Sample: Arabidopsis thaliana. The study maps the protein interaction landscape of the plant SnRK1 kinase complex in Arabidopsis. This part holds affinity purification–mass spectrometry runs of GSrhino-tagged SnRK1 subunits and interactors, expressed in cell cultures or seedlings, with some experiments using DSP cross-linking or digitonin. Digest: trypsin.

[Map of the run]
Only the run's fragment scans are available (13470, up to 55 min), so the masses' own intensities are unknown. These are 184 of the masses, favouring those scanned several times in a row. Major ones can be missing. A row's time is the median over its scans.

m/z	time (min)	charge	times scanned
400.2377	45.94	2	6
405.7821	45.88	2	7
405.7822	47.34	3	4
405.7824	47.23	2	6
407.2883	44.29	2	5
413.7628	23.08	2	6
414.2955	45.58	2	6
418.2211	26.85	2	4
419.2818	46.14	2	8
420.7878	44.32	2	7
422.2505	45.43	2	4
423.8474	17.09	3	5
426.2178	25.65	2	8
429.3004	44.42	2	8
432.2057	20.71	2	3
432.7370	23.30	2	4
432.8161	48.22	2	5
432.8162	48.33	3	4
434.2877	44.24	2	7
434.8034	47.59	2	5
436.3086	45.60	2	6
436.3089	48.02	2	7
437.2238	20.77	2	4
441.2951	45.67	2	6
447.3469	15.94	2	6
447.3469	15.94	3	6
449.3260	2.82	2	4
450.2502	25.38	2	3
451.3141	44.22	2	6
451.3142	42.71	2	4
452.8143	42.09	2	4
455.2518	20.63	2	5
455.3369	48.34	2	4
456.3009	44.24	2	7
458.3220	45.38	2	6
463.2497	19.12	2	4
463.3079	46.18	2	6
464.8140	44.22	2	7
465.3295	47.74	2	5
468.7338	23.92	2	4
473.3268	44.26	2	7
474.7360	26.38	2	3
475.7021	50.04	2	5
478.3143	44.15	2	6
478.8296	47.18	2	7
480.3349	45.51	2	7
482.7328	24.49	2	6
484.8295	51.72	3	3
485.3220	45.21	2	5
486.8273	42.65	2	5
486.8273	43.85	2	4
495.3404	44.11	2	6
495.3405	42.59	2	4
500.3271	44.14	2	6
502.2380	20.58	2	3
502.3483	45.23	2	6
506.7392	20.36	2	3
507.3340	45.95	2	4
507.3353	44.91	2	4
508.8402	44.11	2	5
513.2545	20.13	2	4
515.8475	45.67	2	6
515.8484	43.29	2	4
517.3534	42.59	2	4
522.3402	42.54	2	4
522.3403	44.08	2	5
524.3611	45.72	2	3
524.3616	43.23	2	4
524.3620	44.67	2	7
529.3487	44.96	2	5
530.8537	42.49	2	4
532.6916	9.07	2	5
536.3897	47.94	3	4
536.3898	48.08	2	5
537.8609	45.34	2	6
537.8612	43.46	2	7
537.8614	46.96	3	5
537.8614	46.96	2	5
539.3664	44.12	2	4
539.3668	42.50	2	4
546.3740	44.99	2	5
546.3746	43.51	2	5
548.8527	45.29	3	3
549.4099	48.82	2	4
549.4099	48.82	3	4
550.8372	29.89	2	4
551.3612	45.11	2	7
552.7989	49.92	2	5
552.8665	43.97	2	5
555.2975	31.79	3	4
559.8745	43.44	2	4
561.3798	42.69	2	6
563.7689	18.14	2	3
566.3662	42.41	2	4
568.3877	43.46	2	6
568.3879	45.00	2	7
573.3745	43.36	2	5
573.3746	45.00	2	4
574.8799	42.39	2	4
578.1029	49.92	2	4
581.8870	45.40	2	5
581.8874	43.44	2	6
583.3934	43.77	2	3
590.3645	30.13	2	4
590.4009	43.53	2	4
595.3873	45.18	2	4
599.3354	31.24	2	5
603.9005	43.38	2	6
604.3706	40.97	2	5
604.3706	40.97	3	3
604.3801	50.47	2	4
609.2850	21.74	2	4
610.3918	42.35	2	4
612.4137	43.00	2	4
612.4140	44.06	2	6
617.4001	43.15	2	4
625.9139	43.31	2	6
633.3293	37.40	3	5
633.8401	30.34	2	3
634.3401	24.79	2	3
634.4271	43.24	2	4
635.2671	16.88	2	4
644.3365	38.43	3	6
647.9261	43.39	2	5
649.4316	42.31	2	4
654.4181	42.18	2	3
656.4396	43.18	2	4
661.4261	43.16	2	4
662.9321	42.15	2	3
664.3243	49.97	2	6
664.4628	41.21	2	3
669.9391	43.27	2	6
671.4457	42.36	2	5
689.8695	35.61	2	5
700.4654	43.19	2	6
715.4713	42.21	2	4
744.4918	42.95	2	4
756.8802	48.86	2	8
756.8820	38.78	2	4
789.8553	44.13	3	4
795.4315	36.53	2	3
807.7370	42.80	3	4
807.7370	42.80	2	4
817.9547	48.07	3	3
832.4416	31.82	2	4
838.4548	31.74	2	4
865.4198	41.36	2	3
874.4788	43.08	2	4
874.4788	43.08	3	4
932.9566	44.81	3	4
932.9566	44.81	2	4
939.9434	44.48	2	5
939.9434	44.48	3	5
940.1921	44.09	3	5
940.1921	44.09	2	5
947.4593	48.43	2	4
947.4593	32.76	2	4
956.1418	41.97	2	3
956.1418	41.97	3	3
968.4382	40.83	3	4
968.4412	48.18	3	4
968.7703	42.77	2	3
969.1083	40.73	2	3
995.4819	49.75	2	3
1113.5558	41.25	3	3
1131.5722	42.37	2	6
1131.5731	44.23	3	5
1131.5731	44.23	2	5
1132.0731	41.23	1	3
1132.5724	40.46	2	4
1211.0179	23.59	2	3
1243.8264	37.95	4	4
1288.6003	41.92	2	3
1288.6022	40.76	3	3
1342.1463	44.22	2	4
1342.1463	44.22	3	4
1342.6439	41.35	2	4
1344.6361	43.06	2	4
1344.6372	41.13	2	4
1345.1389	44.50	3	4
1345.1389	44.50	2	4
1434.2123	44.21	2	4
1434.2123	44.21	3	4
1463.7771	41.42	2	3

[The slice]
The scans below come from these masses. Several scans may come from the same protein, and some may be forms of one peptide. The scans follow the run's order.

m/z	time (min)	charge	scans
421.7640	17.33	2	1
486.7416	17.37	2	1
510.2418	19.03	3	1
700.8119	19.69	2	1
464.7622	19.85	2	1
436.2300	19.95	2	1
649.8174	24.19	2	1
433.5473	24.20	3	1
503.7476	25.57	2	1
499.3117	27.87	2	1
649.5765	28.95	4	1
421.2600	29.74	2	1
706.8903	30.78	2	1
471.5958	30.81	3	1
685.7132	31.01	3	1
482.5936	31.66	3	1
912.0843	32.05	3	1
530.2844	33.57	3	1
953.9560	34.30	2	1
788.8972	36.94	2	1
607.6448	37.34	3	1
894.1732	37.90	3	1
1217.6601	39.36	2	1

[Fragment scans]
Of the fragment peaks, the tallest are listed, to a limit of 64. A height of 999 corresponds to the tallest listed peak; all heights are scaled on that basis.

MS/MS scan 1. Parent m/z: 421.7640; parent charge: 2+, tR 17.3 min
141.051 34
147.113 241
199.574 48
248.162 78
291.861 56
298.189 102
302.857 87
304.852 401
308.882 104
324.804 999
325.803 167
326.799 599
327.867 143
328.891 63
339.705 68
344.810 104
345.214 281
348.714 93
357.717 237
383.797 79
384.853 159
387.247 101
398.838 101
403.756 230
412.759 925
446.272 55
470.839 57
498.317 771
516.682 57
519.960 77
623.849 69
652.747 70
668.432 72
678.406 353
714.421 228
Labelled peaks: y1 147.113, y2 248.162, b5(2+) 298.189, b6-H2O(2+) 339.705, y3 345.214, b6(2+) 348.714, p-H2O(2+) 412.759, b4 498.317, b6-H2O 678.406
Top candidate: RNVKPTK (about even, 55%) / something unlisted (about even, 45%)
Source protein: 2,3-bisphosphoglycerate-dependent phosphoglycerate mutase (F4F15.150, Q9SV00), if the peptide is right

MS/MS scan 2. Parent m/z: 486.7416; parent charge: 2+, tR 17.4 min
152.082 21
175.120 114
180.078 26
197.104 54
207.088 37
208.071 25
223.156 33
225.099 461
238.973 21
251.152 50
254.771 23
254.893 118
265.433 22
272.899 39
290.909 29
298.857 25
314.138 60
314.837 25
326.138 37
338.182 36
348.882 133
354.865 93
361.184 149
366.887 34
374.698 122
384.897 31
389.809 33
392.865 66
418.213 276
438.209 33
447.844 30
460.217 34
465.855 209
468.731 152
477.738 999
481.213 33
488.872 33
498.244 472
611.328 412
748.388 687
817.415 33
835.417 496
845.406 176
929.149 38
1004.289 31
Labelled peaks: y1 175.120, a2 197.104, b2-H2O 207.088, int. HI-CO 223.156, b2 225.099, int. HI 251.152, int. SHI 338.182, y3 361.184, y6(2+) 374.698, y7(2+) 418.213, p-H2O(2+) 477.738, y4-NH3 481.213, y4 498.244, y5 611.328, y6 748.388, y7-H2O 817.415, y7 835.417
Top candidate: HSHIHGER (almost certain, 99%)
Source protein: Zinc finger transcription factor YY1 (YY1, Q2V3L3)

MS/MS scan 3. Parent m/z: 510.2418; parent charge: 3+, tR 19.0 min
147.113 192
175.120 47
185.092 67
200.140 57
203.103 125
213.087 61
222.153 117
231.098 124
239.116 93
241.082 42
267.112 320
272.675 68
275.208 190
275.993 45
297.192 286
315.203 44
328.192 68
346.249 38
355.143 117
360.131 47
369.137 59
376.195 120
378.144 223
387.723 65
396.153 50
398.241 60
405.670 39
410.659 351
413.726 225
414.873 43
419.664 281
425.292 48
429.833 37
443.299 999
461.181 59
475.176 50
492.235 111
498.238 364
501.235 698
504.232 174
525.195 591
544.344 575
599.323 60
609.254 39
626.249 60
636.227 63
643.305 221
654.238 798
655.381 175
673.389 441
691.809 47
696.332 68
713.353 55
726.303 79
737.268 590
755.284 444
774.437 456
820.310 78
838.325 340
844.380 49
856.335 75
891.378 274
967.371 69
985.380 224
Labelled peaks: y1 147.113, int. TT-H2O 185.092, int. AK 200.140, int. TT 203.103, int. ET-H2O 213.087, y4(2+) 222.153, int. ET 231.098, a2 239.116, b2 267.112, y5(2+) 272.675, y2 275.208, int. PAK 297.192, y6-H2O(2+) 328.192, y3 346.249, b6-H2O(2+) 369.137, b6(2+) 378.144, y7(2+) 387.723, b3 396.153, int. TPAK 398.241, b7-H2O(2+) 419.664, y4 443.299, b4 525.195, y5 544.344, b5-H2O 636.227, b5 654.238, y6-H2O 655.381, y6 673.389, b12(2+) 691.809, y12(2+) 696.332, b6-H2O 737.268, b6 755.284, y7 774.437, b7-H2O 838.325, b7 856.335, b8-H2O 967.371, b8 985.380
Top candidate: HEEEETTETPAKK (almost certain, 99%)
Source protein: Probable nucleolar protein 5-2 (NOP5-2, Q9MAB3)

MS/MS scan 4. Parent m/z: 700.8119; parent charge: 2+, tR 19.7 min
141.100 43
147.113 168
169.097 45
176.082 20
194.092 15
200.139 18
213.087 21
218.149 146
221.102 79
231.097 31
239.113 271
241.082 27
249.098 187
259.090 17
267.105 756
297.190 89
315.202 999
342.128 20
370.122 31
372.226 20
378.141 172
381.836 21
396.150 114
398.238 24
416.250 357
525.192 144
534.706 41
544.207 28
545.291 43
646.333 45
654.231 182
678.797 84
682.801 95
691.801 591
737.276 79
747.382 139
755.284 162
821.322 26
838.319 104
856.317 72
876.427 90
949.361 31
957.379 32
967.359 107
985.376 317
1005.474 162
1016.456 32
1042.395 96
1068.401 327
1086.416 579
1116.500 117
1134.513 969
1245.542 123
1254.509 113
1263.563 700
Compared with scan 3, the neutral mass is about 128.09 Da lighter. Recurring here: that scan's b3, b4, b5, b6, b6(2+), b7, b8 and y1. Moved by the same mass: that scan's y3 to 218.149 (y2 here), y4 to 315.202 (y3 here), y5 to 416.250 (y4 here), y6 to 545.291 (y5 here), y7 to 646.333 (y6 here).
Labelled peaks: y1 147.113, int. PA 169.097, y2-H2O 200.139, int. ET-H2O 213.087, y2 218.149, int. ET 231.097, a2 239.113, int. EE-H2O 241.082, b2-H2O 249.098, int. EE 259.090, b2 267.105, y3-H2O 297.190, y3 315.202, b6(2+) 378.141, b3 396.150, y4-H2O 398.238, y4 416.250, b4 525.192, b9-H2O(2+) 534.706, y5 545.291, y6 646.333, b5 654.231, p-H2O(2+) 691.801, b6-H2O 737.276, y7 747.382, b6 755.284, b7-H2O 838.319, b7 856.317, y8 876.427, a8 957.379, b8-H2O 967.359, b8 985.376, y9 1005.474, b9-H2O 1068.401, b9 1086.416, y10-H2O 1116.500, y10 1134.513, y11-H2O 1245.542, b11 1254.509, y11 1263.563
Top candidate: HEEEETTETPAK (almost certain, 99%)
Source protein: Probable nucleolar protein 5-2 (NOP5-2, Q9MAB3)

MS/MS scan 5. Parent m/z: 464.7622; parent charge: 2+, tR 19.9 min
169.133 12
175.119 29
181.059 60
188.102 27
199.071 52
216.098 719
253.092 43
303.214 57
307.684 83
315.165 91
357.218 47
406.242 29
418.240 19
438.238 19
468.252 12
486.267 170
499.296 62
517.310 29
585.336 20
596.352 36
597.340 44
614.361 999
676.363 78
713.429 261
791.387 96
Labelled peaks: a2 188.102, b2-NH3 199.071, b2 216.098, y2 303.214, y5(2+) 307.684, b3 315.165, y6(2+) 357.218, y3 418.240, int. PVDR 468.252, y4-H2O 499.296, y4 517.310, y5-H2O 596.352, y5-NH3 597.340, y5 614.361, y6 713.429
Top candidate: SQVPVDRK (almost certain, 99%)
Source protein: SNF1-related protein kinase catalytic subunit alpha KIN11 (KIN11, P92958)

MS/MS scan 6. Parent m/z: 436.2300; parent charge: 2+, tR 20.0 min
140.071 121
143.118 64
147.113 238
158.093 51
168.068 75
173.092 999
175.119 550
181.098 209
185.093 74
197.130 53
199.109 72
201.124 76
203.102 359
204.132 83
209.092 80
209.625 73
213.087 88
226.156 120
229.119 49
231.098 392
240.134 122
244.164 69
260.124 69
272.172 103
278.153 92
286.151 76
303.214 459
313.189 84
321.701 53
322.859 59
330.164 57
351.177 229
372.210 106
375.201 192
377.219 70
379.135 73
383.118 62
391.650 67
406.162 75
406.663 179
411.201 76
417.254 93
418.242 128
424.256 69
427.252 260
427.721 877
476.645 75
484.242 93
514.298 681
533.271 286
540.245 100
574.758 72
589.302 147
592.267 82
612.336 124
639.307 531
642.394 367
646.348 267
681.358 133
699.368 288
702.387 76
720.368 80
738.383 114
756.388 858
Labelled peaks: y2 173.092, b2 226.156, y3 260.124, b4 424.256, p-NH3(2+) 427.721, int. PPTTS 484.242, b6 612.336, b7-H2O 681.358, b7 699.368, b8-H2O 738.383, b8 756.388
Top candidate: KPPTTSSGP (more likely than not, 65%) / something unlisted (less likely, 35%)
Source protein: Vacuolar protein sorting-associated protein 29 (VPS29, Q9STT2), if the peptide is right

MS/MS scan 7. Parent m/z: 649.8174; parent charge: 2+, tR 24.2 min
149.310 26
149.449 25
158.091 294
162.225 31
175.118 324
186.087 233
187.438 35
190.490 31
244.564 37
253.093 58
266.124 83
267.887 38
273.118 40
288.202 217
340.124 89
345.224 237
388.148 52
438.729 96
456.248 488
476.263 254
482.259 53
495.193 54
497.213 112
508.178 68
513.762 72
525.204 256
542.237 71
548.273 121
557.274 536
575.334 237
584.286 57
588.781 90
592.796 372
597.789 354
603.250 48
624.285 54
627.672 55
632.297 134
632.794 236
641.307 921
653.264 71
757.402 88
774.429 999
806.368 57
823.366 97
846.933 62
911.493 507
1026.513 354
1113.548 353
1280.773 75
Labelled peaks: a2 158.091, y1 175.118, b2 186.087, int. DH 253.093, int. HQ 266.124, b3 273.118, y2 288.202, int. SDH 340.124, y3 345.224, b4 388.148, y8(2+) 456.248, y4 476.263, b10-H2O(2+) 497.213, b5-NH3 508.178, y9(2+) 513.762, b5 525.204, y10-H2O(2+) 548.273, y10(2+) 557.274, y5 575.334, y11-NH3(2+) 584.286, y11(2+) 592.796, p-NH3(2+) 641.307, b6 653.264, y7-NH3 757.402, y7 774.429, b8 823.366, y8 911.493, y9 1026.513, y10 1113.548
Top candidate: NASDHQAVMGLR (almost certain, 99%)
Source protein: Eukaryotic translation initiation factor NCBP (NCBP, Q9FK59)

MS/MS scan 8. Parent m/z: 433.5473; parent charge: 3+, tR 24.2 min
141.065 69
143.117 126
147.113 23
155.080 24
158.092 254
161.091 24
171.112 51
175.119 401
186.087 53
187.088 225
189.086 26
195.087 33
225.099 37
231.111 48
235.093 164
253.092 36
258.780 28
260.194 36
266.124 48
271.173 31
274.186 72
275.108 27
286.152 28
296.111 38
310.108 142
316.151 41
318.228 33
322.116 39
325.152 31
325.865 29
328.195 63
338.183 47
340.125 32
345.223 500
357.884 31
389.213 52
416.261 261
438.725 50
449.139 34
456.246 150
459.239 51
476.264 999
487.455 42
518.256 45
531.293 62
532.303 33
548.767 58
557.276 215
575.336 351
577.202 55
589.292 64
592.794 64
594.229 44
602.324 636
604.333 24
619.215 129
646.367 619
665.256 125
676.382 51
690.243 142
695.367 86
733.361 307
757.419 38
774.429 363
The same neutral mass as scan 7, at another charge and at about the same time. Recurring here: scan 7's y1, y3, y4, y5, y7, y8(2+), y10(2+) and y11(2+).
Labelled peaks: int. AV-CO 143.117, a2 158.092, int. AV 171.112, y1 175.119, b2 186.087, int. DH-CO 225.099, int. DH 253.092, int. HQ 266.124, y2-NH3 271.173, int. SDH-H2O 322.116, y3-NH3 328.195, int. SDH 340.125, y3 345.223, y8(2+) 456.246, y4-NH3 459.239, y4 476.264, y10-NH3(2+) 548.767, y10(2+) 557.276, y5 575.336, y11(2+) 592.794, y6 646.367, y7 774.429
Top candidate: NASDHQAVMGLR (almost certain, 99%)
Source protein: Eukaryotic translation initiation factor NCBP (NCBP, Q9FK59)

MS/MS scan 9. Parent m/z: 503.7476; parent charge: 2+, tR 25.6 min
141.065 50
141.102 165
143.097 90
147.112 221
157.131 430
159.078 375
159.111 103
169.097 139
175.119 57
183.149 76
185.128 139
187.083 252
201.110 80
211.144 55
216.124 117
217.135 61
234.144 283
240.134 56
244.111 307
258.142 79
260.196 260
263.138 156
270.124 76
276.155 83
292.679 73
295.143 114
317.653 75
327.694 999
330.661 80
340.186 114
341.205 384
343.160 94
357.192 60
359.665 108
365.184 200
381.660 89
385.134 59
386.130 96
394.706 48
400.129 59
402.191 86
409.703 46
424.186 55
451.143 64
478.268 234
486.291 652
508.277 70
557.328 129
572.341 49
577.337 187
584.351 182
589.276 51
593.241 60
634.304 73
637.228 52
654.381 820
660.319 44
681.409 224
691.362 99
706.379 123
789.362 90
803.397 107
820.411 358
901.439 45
Labelled peaks: y1 147.112, a2 159.078, y2 234.144, int. NEV 343.160, y3 365.184, y4 478.268, y5 577.337, y6 706.379, y7-NH3 803.397
Top candidate: DANEVLMSK (almost certain, 99%)
Source protein: Twinkle homolog protein, chloroplastic/mitochondrial (At1g30680, B5X582) (or a close relative)

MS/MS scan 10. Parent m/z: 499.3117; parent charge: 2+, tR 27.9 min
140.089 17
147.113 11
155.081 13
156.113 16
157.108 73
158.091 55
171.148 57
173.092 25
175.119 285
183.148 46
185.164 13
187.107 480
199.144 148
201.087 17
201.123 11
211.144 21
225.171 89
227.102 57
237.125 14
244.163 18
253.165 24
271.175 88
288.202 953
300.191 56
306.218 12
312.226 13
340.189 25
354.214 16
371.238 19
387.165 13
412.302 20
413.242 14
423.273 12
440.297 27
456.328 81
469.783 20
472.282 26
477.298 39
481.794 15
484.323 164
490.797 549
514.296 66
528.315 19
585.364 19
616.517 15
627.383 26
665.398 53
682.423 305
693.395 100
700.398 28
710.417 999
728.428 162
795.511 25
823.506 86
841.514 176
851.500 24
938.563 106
Labelled peaks: y1-H2O 157.108, y1-NH3 158.091, y1 175.119, int. IP-CO 183.148, int. IP 211.144, int. PE 227.102, b2-NH3 253.165, y2-NH3 271.175, y2 288.202, int. IPE 340.189, b3-NH3 354.214, b3 371.238, a4 456.328, b4 484.323, p-NH3(2+) 490.797, y4 514.296, y5 627.383, a6 682.423, b6-NH3 693.395, b6 710.417, y6 728.428, a7 795.511, b7 823.506, y7 841.514
Top candidate: RITIPEIR (almost certain, 99%)
Source protein: SNF1-related protein kinase catalytic subunit alpha KIN11 (KIN11, P92958)

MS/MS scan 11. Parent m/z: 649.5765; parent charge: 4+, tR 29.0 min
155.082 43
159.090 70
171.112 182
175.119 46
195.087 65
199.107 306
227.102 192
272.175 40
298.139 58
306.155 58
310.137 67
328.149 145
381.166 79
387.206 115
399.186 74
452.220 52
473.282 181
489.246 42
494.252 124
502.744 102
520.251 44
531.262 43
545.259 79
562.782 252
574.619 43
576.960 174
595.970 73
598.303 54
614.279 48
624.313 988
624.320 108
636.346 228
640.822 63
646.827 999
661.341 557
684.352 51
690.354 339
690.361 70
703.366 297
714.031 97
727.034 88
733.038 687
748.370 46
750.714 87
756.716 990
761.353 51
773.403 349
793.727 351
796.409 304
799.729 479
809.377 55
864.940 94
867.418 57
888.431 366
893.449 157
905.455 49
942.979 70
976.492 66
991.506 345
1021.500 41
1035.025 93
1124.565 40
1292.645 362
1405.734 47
Labelled peaks: W immonium 159.090, a2 171.112, y1 175.119, int. GH 195.087, b2 199.107, int. PE 227.102, int. PEA 298.139, int. PAH 306.155, b3-H2O 310.137, b3 328.149, int. GHW 381.166, y7(2+) 387.206, b4 399.186, y5 473.282, y9(2+) 494.252, b11(2+) 502.744, int. PAHVD 520.251, y10(2+) 562.782, y15(3+) 576.960, y16(3+) 595.970, y11(2+) 598.303, b7 614.279, y24(4+) 624.313, y6 636.346, y12(2+) 646.827, y18(3+) 661.341, y19(3+) 690.354, y13(2+) 703.366, y20(3+) 714.031, y21(3+) 733.038, y22(3+) 756.716, y7 773.403, y14(2+) 796.409, y23(3+) 799.729, y15(2+) 864.940, b10 867.418, y8 888.431, y16(2+) 893.449, y17(2+) 942.979, y18(2+) 991.506, y19(2+) 1035.025, y10 1124.565, y12 1292.645, y13 1405.734
Top candidate: TPEAGASPVGHWIPAHVDHYGLGAR (almost certain, 99%)
Source protein: SNF1-related protein kinase catalytic subunit alpha KIN11 (KIN11, P92958)

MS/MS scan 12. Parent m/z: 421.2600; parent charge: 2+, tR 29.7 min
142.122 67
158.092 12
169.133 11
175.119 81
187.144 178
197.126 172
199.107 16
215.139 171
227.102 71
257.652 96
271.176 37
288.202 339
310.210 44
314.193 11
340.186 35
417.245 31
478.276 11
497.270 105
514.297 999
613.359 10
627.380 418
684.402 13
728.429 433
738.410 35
Against scan 10, the neutral mass is about 156.10 Da lighter. Recurring here: scan 10's y1, y2, y4, y5 and y6. Moved by the same mass: that scan's b3 to 215.139 (b2 here).
Labelled peaks: y1-NH3 158.092, y1 175.119, a2 187.144, b2-H2O 197.126, int. PE-CO 199.107, b2 215.139, int. PE 227.102, y4(2+) 257.652, y2-NH3 271.176, y2 288.202, b3-H2O 310.210, y5(2+) 314.193, int. IPE 340.186, y3 417.245, y4-NH3 497.270, y4 514.297, y5 627.380, y6 728.429
Top candidate: ITIPEIR (almost certain, 99%)
Source protein: SNF1-related protein kinase catalytic subunit alpha KIN11 (KIN11, P92958)

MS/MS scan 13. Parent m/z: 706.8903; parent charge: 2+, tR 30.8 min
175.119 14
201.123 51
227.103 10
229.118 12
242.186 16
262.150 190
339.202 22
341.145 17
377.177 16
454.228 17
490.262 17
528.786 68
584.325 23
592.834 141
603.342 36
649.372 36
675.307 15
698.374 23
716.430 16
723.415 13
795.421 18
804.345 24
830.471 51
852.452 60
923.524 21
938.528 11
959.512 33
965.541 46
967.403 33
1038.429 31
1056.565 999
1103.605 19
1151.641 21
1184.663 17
Labelled peaks: y1 175.119, a2 201.123, int. PE 227.103, b2 229.118, int. LK 242.186, y2 262.150, b3-H2O 339.202, int. PEN 341.145, y3 377.177, int. PENL 454.228, y4 490.262, y9(2+) 528.786, y10-NH3(2+) 584.325, y10(2+) 592.834, y5 603.342, y11(2+) 649.372, p-NH3(2+) 698.374, y6 716.430, y7 830.471, b8 923.524, y8 959.512, y9 1056.565, y10 1184.663
Top candidate: DLKPENLLLDSR (almost certain, 99%)
Source protein: SNF1-related protein kinase catalytic subunit alpha KIN11 (KIN11, P92958)

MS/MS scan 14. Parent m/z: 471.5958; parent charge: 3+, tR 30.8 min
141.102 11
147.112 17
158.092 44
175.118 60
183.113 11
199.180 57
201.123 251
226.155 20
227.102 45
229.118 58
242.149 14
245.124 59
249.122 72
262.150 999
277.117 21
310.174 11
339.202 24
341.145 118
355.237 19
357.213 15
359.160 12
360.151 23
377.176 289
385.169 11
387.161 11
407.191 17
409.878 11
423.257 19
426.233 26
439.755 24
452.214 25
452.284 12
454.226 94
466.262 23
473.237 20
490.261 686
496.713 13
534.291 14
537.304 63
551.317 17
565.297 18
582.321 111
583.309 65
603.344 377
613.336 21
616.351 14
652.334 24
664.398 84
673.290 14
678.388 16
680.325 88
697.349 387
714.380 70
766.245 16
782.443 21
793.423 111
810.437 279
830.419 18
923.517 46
The same neutral mass as scan 13, at another charge and at about the same time. Recurring here: that scan's b2, b8, y1, y2, y3, y4 and y5.
Labelled peaks: y1-NH3 158.092, y1 175.118, a2 201.123, int. KP 226.155, int. PE 227.102, b2 229.118, y2-NH3 245.124, y2 262.150, b3-H2O 339.202, int. PEN 341.145, b3 357.213, y3-NH3 360.151, y3 377.176, int. PENL 454.226, y4-NH3 473.237, y4 490.261, b5-H2O 565.297, b5 583.309, y5 603.344, b6-NH3 680.325, b6 697.349, a7 782.443, b7 810.437, b8 923.517
Top candidate: DLKPENLLLDSR (almost certain, 99%)
Source protein: SNF1-related protein kinase catalytic subunit alpha KIN11 (KIN11, P92958)

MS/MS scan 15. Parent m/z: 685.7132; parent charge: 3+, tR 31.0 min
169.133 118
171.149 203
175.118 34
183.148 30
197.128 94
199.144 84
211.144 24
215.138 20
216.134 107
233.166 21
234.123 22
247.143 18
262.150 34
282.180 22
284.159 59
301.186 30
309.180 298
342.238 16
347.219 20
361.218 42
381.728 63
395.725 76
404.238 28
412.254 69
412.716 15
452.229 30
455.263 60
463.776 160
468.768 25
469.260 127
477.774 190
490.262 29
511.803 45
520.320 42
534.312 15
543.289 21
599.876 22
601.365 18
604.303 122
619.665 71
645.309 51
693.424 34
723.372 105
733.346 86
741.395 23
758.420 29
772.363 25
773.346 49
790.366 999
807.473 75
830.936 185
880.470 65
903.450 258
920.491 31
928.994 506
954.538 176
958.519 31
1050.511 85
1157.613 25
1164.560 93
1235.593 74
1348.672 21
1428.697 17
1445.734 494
Labelled peaks: int. VP-CO 169.133, a2 171.149, y1 175.118, int. PL-CO 183.148, int. VP 197.128, b2 199.144, int. PL 211.144, int. SK 216.134, y2 262.150, int. PLA 282.180, int. PVS 284.159, y3 361.218, int. PVSK 412.254, y8(2+) 452.229, y4 490.262, int. PLANF 543.289, y5 604.303, y17(3+) 619.665, y13(2+) 723.372, y6 733.346, y7-H2O 772.363, y7-NH3 773.346, y7 790.366, y15(2+) 830.936, y16(2+) 880.470, y8 903.450, y17(2+) 928.994, y9 1050.511, y10 1164.560, y11 1235.593, y12 1348.672, y13-NH3 1428.697, y13 1445.734
Top candidate: VVPVSKPLANFIGENEVSR (almost certain, 99%)
Source protein: hypothetical protein (At2g35605, A0A178VYP2)

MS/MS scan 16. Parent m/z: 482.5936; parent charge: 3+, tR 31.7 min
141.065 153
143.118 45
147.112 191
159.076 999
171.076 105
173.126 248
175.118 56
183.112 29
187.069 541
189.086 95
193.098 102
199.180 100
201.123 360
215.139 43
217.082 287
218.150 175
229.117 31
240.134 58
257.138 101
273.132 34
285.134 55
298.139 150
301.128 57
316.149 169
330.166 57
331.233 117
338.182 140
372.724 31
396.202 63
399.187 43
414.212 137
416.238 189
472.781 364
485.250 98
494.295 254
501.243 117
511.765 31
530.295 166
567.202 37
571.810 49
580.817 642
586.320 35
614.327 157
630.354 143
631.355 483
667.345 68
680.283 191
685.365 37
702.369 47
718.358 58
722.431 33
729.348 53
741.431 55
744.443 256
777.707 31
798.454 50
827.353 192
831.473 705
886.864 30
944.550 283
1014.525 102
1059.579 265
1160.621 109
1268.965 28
Labelled peaks: y1 147.112, a2 159.076, b2 187.069, int. TD-CO 189.086, y2-NH3 201.123, int. TD 217.082, y2 218.150, int. DL 229.117, int. HY-CO 273.132, int. VTD-H2O 298.139, int. HY 301.128, int. VTD 316.149, int. TDL 330.166, y3 331.233, int. SLH 338.182, y6(2+) 372.724, int. LHY 414.212, y7(2+) 416.238, y8(2+) 472.781, int. HYLA 485.250, y4 494.295, int. SLHY 501.243, y9(2+) 530.295, y10-H2O(2+) 571.810, y10(2+) 580.817, y5-NH3 614.327, y11(2+) 630.354, y5 631.355, y6 744.443, y7 831.473, y8 944.550, y9 1059.579, y10 1160.621
Top candidate: DAVTDLSLHYLAK (almost certain, 99%)
Source protein: T-complex protein 1 subunit delta (CCT4, Q9LV21)

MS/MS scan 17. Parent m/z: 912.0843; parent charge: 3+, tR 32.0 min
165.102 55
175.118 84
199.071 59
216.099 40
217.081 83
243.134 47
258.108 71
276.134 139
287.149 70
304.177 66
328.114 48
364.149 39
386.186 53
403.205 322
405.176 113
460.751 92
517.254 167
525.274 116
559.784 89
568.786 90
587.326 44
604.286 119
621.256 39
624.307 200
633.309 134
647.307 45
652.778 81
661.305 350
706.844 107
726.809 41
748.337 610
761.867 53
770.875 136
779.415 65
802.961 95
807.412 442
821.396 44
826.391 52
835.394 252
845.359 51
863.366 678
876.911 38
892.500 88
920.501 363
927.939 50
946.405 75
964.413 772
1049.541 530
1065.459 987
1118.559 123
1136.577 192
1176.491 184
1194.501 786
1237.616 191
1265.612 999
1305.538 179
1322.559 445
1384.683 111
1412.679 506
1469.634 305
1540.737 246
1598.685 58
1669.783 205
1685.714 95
Labelled peaks: y1 175.118, int. ES-H2O 199.071, int. ES 217.081, int. LE 243.134, int. QE 258.108, int. FQ 276.134, b2-NH3 287.149, b2 304.177, int. SEF 364.149, y3-NH3 386.186, int. EFQ 405.176, b8(2+) 460.751, y4 517.254, b9(2+) 525.274, b10-H2O(2+) 559.784, b10(2+) 568.786, b5 587.326, y5 604.286, b11-H2O(2+) 624.307, b11(2+) 633.309, y12-H2O(2+) 652.778, y6 661.305, b12(2+) 706.844, y13-NH3(2+) 726.809, y7 748.337, b13-H2O(2+) 761.867, b13(2+) 770.875, a7 779.415, b7 807.412, b14-H2O(2+) 826.391, b14(2+) 835.394, y8-H2O 845.359, y8 863.366, b15-H2O(2+) 876.911, a8 892.500, b8 920.501, b16-NH3(2+) 927.939, y9-H2O 946.405, y9 964.413, b9 1049.541, y10 1065.459, b10-H2O 1118.559, b10 1136.577, y11-H2O 1176.491, y11 1194.501, a11 1237.616, b11 1265.612, y12-NH3 1305.538, y12 1322.559, a12 1384.683, b12 1412.679, y13 1469.634, b13 1540.737, y14 1598.685, b14 1669.783, y15 1685.714
Top candidate: FRVPSGYLESEFQETTDSGSNPMR (almost certain, 99%)
Source protein: SNF1-related protein kinase catalytic subunit alpha KIN11 (KIN11, P92958)

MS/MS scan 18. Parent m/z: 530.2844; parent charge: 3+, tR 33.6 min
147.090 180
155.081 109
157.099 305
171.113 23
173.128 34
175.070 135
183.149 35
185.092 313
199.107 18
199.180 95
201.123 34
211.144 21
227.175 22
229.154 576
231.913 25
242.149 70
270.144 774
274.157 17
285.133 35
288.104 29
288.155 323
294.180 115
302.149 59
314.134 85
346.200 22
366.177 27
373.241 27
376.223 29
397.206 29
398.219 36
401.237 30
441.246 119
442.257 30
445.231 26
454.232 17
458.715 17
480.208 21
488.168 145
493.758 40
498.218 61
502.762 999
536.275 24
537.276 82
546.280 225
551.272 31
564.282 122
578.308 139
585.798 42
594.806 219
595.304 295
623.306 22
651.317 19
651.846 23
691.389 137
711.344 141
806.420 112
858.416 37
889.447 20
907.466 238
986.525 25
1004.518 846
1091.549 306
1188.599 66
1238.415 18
Labelled peaks: int. PT-CO 171.113, int. SL-CO 173.128, b2 175.070, int. LP-CO 183.149, int. PS 185.092, int. PT 199.107, int. LL-CO 199.180, int. SL 201.123, int. LP 211.144, int. LL 227.175, b3-H2O 270.144, int. HF 285.133, b3 288.155, y2 294.180, int. PTD 314.134, y5(2+) 346.200, int. DLH 366.177, a4 373.241, int. LHF 398.219, b4 401.237, y3 441.246, y7-H2O(2+) 445.231, y7(2+) 454.232, y8-H2O(2+) 493.758, int. PSPTD 498.218, y8(2+) 502.762, y9-H2O(2+) 537.276, y9(2+) 546.280, y4 578.308, y10-H2O(2+) 585.798, y10(2+) 594.806, y10(2+)+i 595.304, y5 691.389, int. PTDLHF 711.344, y6 806.420, y7-H2O 889.447, y7 907.466, y8 1004.518, y9 1091.549, y10 1188.599
Top candidate: SSLLPSPTDLHFFK (almost certain, 99%)
Source protein: Eukaryotic translation initiation factor NCBP (NCBP, Q9FK59)

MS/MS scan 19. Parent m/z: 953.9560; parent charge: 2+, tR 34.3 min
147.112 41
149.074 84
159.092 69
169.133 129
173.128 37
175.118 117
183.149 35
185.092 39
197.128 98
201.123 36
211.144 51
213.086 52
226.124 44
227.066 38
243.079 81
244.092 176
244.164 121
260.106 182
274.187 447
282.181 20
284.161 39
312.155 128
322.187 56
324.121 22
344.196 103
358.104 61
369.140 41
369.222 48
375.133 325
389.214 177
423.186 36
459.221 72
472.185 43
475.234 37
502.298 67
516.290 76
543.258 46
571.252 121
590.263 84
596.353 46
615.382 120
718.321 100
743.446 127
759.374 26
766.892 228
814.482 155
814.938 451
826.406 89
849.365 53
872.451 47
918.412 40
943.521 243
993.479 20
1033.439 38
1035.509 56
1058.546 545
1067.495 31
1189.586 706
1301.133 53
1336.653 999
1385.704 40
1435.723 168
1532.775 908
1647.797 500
Labelled peaks: int. PV-CO 169.133, y1 175.118, int. DP-CO 185.092, int. PV 197.128, int. DP 213.086, b2-NH3 243.079, int. QD 244.092, b2 260.106, y2 274.187, int. DPV 312.155, int. PVF 344.196, b3-NH3 358.104, b3 375.133, y3 389.214, int. DPVF 459.221, b4 472.185, int. PVFM 475.234, y4 502.298, a5 543.258, b5 571.252, int. PVFMD 590.263, y5 615.382, b6 718.321, y6 743.446, y13(2+) 766.892, y7 814.482, b7 849.365, y8 943.521, y9 1058.546, y10 1189.586, y11 1336.653, y12 1435.723, y13 1532.775, y14 1647.797
Top candidate: MQDPVFMDEAQLIDVR (almost certain, 99%)
Source protein: Rhodanese-like/PpiC domain-containing protein 12, chloroplastic (At5g19370, Q93WI0)

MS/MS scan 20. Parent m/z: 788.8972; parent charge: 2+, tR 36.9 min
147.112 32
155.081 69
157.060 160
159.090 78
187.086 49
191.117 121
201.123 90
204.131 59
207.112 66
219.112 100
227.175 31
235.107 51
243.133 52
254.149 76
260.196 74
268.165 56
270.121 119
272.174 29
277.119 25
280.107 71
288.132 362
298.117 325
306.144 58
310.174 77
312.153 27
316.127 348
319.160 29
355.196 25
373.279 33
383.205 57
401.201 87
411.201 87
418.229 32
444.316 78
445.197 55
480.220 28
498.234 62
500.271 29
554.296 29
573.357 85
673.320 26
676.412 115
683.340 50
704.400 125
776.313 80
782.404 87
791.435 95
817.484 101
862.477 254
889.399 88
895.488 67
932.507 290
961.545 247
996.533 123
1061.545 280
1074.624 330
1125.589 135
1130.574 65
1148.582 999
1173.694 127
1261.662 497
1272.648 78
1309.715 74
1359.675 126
Labelled peaks: y1 147.112, W immonium 159.090, int. IS 201.123, int. LL 227.175, y2 260.196, a2 288.132, b2-H2O 298.117, b2 316.127, y3 373.279, b3-H2O 411.201, y4 444.316, b4-H2O 498.234, y5 573.357, y6 704.400, y7 817.484, y8 932.507, y9 1061.545, y10-H2O 1130.574, y10 1148.582, y11 1261.662
Top candidate: EWISEDLMEALLK (almost certain, 99%)
Source protein: E3 ubiquitin-protein ligase KEG (KEG, Q9FY48)

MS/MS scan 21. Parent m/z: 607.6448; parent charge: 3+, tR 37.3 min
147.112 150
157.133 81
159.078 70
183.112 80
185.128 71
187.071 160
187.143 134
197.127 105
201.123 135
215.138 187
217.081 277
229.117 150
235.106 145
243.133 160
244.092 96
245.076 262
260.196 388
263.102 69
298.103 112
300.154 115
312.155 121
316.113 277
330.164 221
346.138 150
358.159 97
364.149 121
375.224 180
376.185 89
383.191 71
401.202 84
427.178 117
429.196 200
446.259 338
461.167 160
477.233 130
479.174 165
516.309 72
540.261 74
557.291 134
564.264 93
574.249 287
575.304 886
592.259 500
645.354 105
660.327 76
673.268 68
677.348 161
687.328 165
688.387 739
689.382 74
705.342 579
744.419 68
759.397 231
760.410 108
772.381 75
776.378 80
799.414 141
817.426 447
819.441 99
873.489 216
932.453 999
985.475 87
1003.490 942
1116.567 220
Labelled peaks: y1 147.112, int. LA-CO 157.133, int. LA 185.128, int. AD 187.071, a2 201.123, int. EI-CO 215.138, int. SE 217.081, b2 229.117, int. FS 235.106, int. EI 243.133, int. DE 245.076, y2 260.196, int. DF 263.102, int. ADE-H2O 298.103, int. LAD 300.154, int. SEI-H2O 312.155, int. ADE 316.113, int. SEI 330.164, int. FSE-H2O 346.138, int. DEI 358.159, int. FSE 364.149, y3 375.224, b3 376.185, int. LADE 429.196, y4 446.259, int. FSEI 477.233, int. DFSE 479.174, y5-H2O 557.291, a5 564.264, b5-H2O 574.249, y5 575.304, b5 592.259, a6 677.348, b6-H2O 687.328, y6 688.387, b6 705.342, y7-H2O 799.414, y7 817.426, y8 932.453, y9-H2O 985.475, y9 1003.490, y10 1116.567
Top candidate: LDFSEILADEIEADLK (almost certain, 99%)
Source protein: Probable nucleolar protein 5-2 (NOP5-2, Q9MAB3)

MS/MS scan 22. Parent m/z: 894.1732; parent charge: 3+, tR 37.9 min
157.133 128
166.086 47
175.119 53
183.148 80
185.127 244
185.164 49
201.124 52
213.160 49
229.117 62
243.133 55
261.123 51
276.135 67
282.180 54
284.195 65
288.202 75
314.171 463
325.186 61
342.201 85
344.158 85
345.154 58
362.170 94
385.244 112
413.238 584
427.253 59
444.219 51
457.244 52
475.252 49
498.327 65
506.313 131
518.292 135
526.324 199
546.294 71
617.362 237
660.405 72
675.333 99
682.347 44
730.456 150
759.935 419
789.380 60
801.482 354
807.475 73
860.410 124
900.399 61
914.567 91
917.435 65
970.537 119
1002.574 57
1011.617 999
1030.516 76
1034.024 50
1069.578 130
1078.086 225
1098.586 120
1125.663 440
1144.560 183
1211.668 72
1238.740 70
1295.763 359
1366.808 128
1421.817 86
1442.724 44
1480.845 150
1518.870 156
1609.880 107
Labelled peaks: a2 157.133, y1 175.119, b2 185.127, int. VI-CO 185.164, int. VT 201.124, int. VI 213.160, int. EV 229.117, int. LE 243.133, int. PY 261.123, int. PIA 282.180, int. AIV 284.195, y2 288.202, b3 314.171, int. LNP 325.186, int. LEV 342.201, int. PYT-H2O 344.158, int. PYT 362.170, a4 385.244, b4 413.238, int. IPYT 475.252, a5 498.327, y9(2+) 506.313, y4 518.292, b5 526.324, int. PYTLA 546.294, y5 617.362, int. PYTLAE 675.333, y7 801.482, y8 914.567, y9 1011.617, y20-NH3(2+) 1069.578, y20(2+) 1078.086, y10 1125.663, y11 1238.740, y12 1295.763, y13 1366.808, y14 1480.845, y15 1609.880
Top candidate: ALEVIPYTLAENAGLNPIAIVTELR (almost certain, 99%)
Source protein: T-complex protein 1 subunit delta (CCT4, Q9LV21)

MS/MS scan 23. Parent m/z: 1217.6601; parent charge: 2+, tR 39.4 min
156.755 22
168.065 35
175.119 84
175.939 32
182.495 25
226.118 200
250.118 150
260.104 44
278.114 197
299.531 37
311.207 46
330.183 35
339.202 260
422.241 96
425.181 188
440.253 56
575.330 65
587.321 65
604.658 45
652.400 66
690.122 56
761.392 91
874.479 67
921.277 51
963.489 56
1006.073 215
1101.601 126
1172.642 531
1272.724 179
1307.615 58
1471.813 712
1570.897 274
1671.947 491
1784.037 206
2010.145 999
Labelled peaks: y1 175.119, int. PQ 226.118, a2 250.118, b2-H2O 260.104, b2 278.114, int. PQL 339.202, b3 425.181, int. PQLT 440.253, y4 575.330, int. PQLTVL 652.400, y6 761.392, y7 874.479, b8 963.489, y9 1101.601, y10 1172.642, y13 1471.813, y14 1570.897, y15 1671.947, y18 2010.145
Top candidate: NYFPQLTVLSVANLLGETIWR (almost certain, 99%)
Source protein: Ribose-phosphate pyrophosphokinase 5, chloroplastic (PRS5, O64888)

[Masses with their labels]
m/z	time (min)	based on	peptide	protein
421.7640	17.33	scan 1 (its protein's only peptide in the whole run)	RNVKPTK (uncertain)	F4F15.150, if the peptide is right (rests on one peptide)
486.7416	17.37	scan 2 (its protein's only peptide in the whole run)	HSHIHGER	YY1 (rests on one peptide)
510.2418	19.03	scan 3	HEEEETTETPAKK	NOP5-2
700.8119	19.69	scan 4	HEEEETTETPAK	NOP5-2
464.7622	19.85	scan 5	SQVPVDRK	KIN11
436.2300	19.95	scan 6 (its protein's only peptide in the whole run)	KPPTTSSGP (uncertain)	VPS29, if the peptide is right (rests on one peptide)
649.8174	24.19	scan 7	NASDHQAVMGLR	NCBP
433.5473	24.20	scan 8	NASDHQAVMGLR	NCBP
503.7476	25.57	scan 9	DANEVLMSK	At1g30680 (or a close relative)
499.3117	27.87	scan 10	RITIPEIR	KIN11
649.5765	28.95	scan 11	TPEAGASPVGHWIPAHVDHYGLGAR	KIN11
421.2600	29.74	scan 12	ITIPEIR	KIN11
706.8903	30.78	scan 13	DLKPENLLLDSR	KIN11
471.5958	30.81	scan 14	DLKPENLLLDSR	KIN11
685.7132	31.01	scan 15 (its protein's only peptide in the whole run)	VVPVSKPLANFIGENEVSR	hypothetical protein (A0A178VYP2) (rests on one peptide)
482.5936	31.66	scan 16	DAVTDLSLHYLAK	CCT4
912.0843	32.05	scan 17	FRVPSGYLESEFQETTDSGSNPMR	KIN11
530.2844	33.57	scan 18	SSLLPSPTDLHFFK	NCBP
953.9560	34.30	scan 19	MQDPVFMDEAQLIDVR	At5g19370
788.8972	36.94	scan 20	EWISEDLMEALLK	KEG
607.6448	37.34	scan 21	LDFSEILADEIEADLK	NOP5-2
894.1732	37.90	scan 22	ALEVIPYTLAENAGLNPIAIVTELR	CCT4
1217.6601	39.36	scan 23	NYFPQLTVLSVANLLGETIWR	PRS5

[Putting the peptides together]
- Scans 3, 4 and 21: 3 peptides of Probable nucleolar protein 5-2 (NOP5-2, Q9MAB3). These scans cover residues 219-234 and 509-521 of its 533 residues.
- Scans 5, 10, 11, 12, 13, 14 and 17: 6 peptides of SNF1-related protein kinase catalytic subunit alpha KIN11 (KIN11, P92958). These scans cover residues 143-154, 260-267 and 336-392 of its 512 residues.
- Scans 7, 8 and 18: 2 peptides of Eukaryotic translation initiation factor NCBP (NCBP, Q9FK59). These scans cover residues 91-104 and 173-184 of its 221 residues.
- Scans 16 and 22: 2 peptides of T-complex protein 1 subunit delta (CCT4, Q9LV21). These scans cover residues 305-317 and 454-478 of its 536 residues.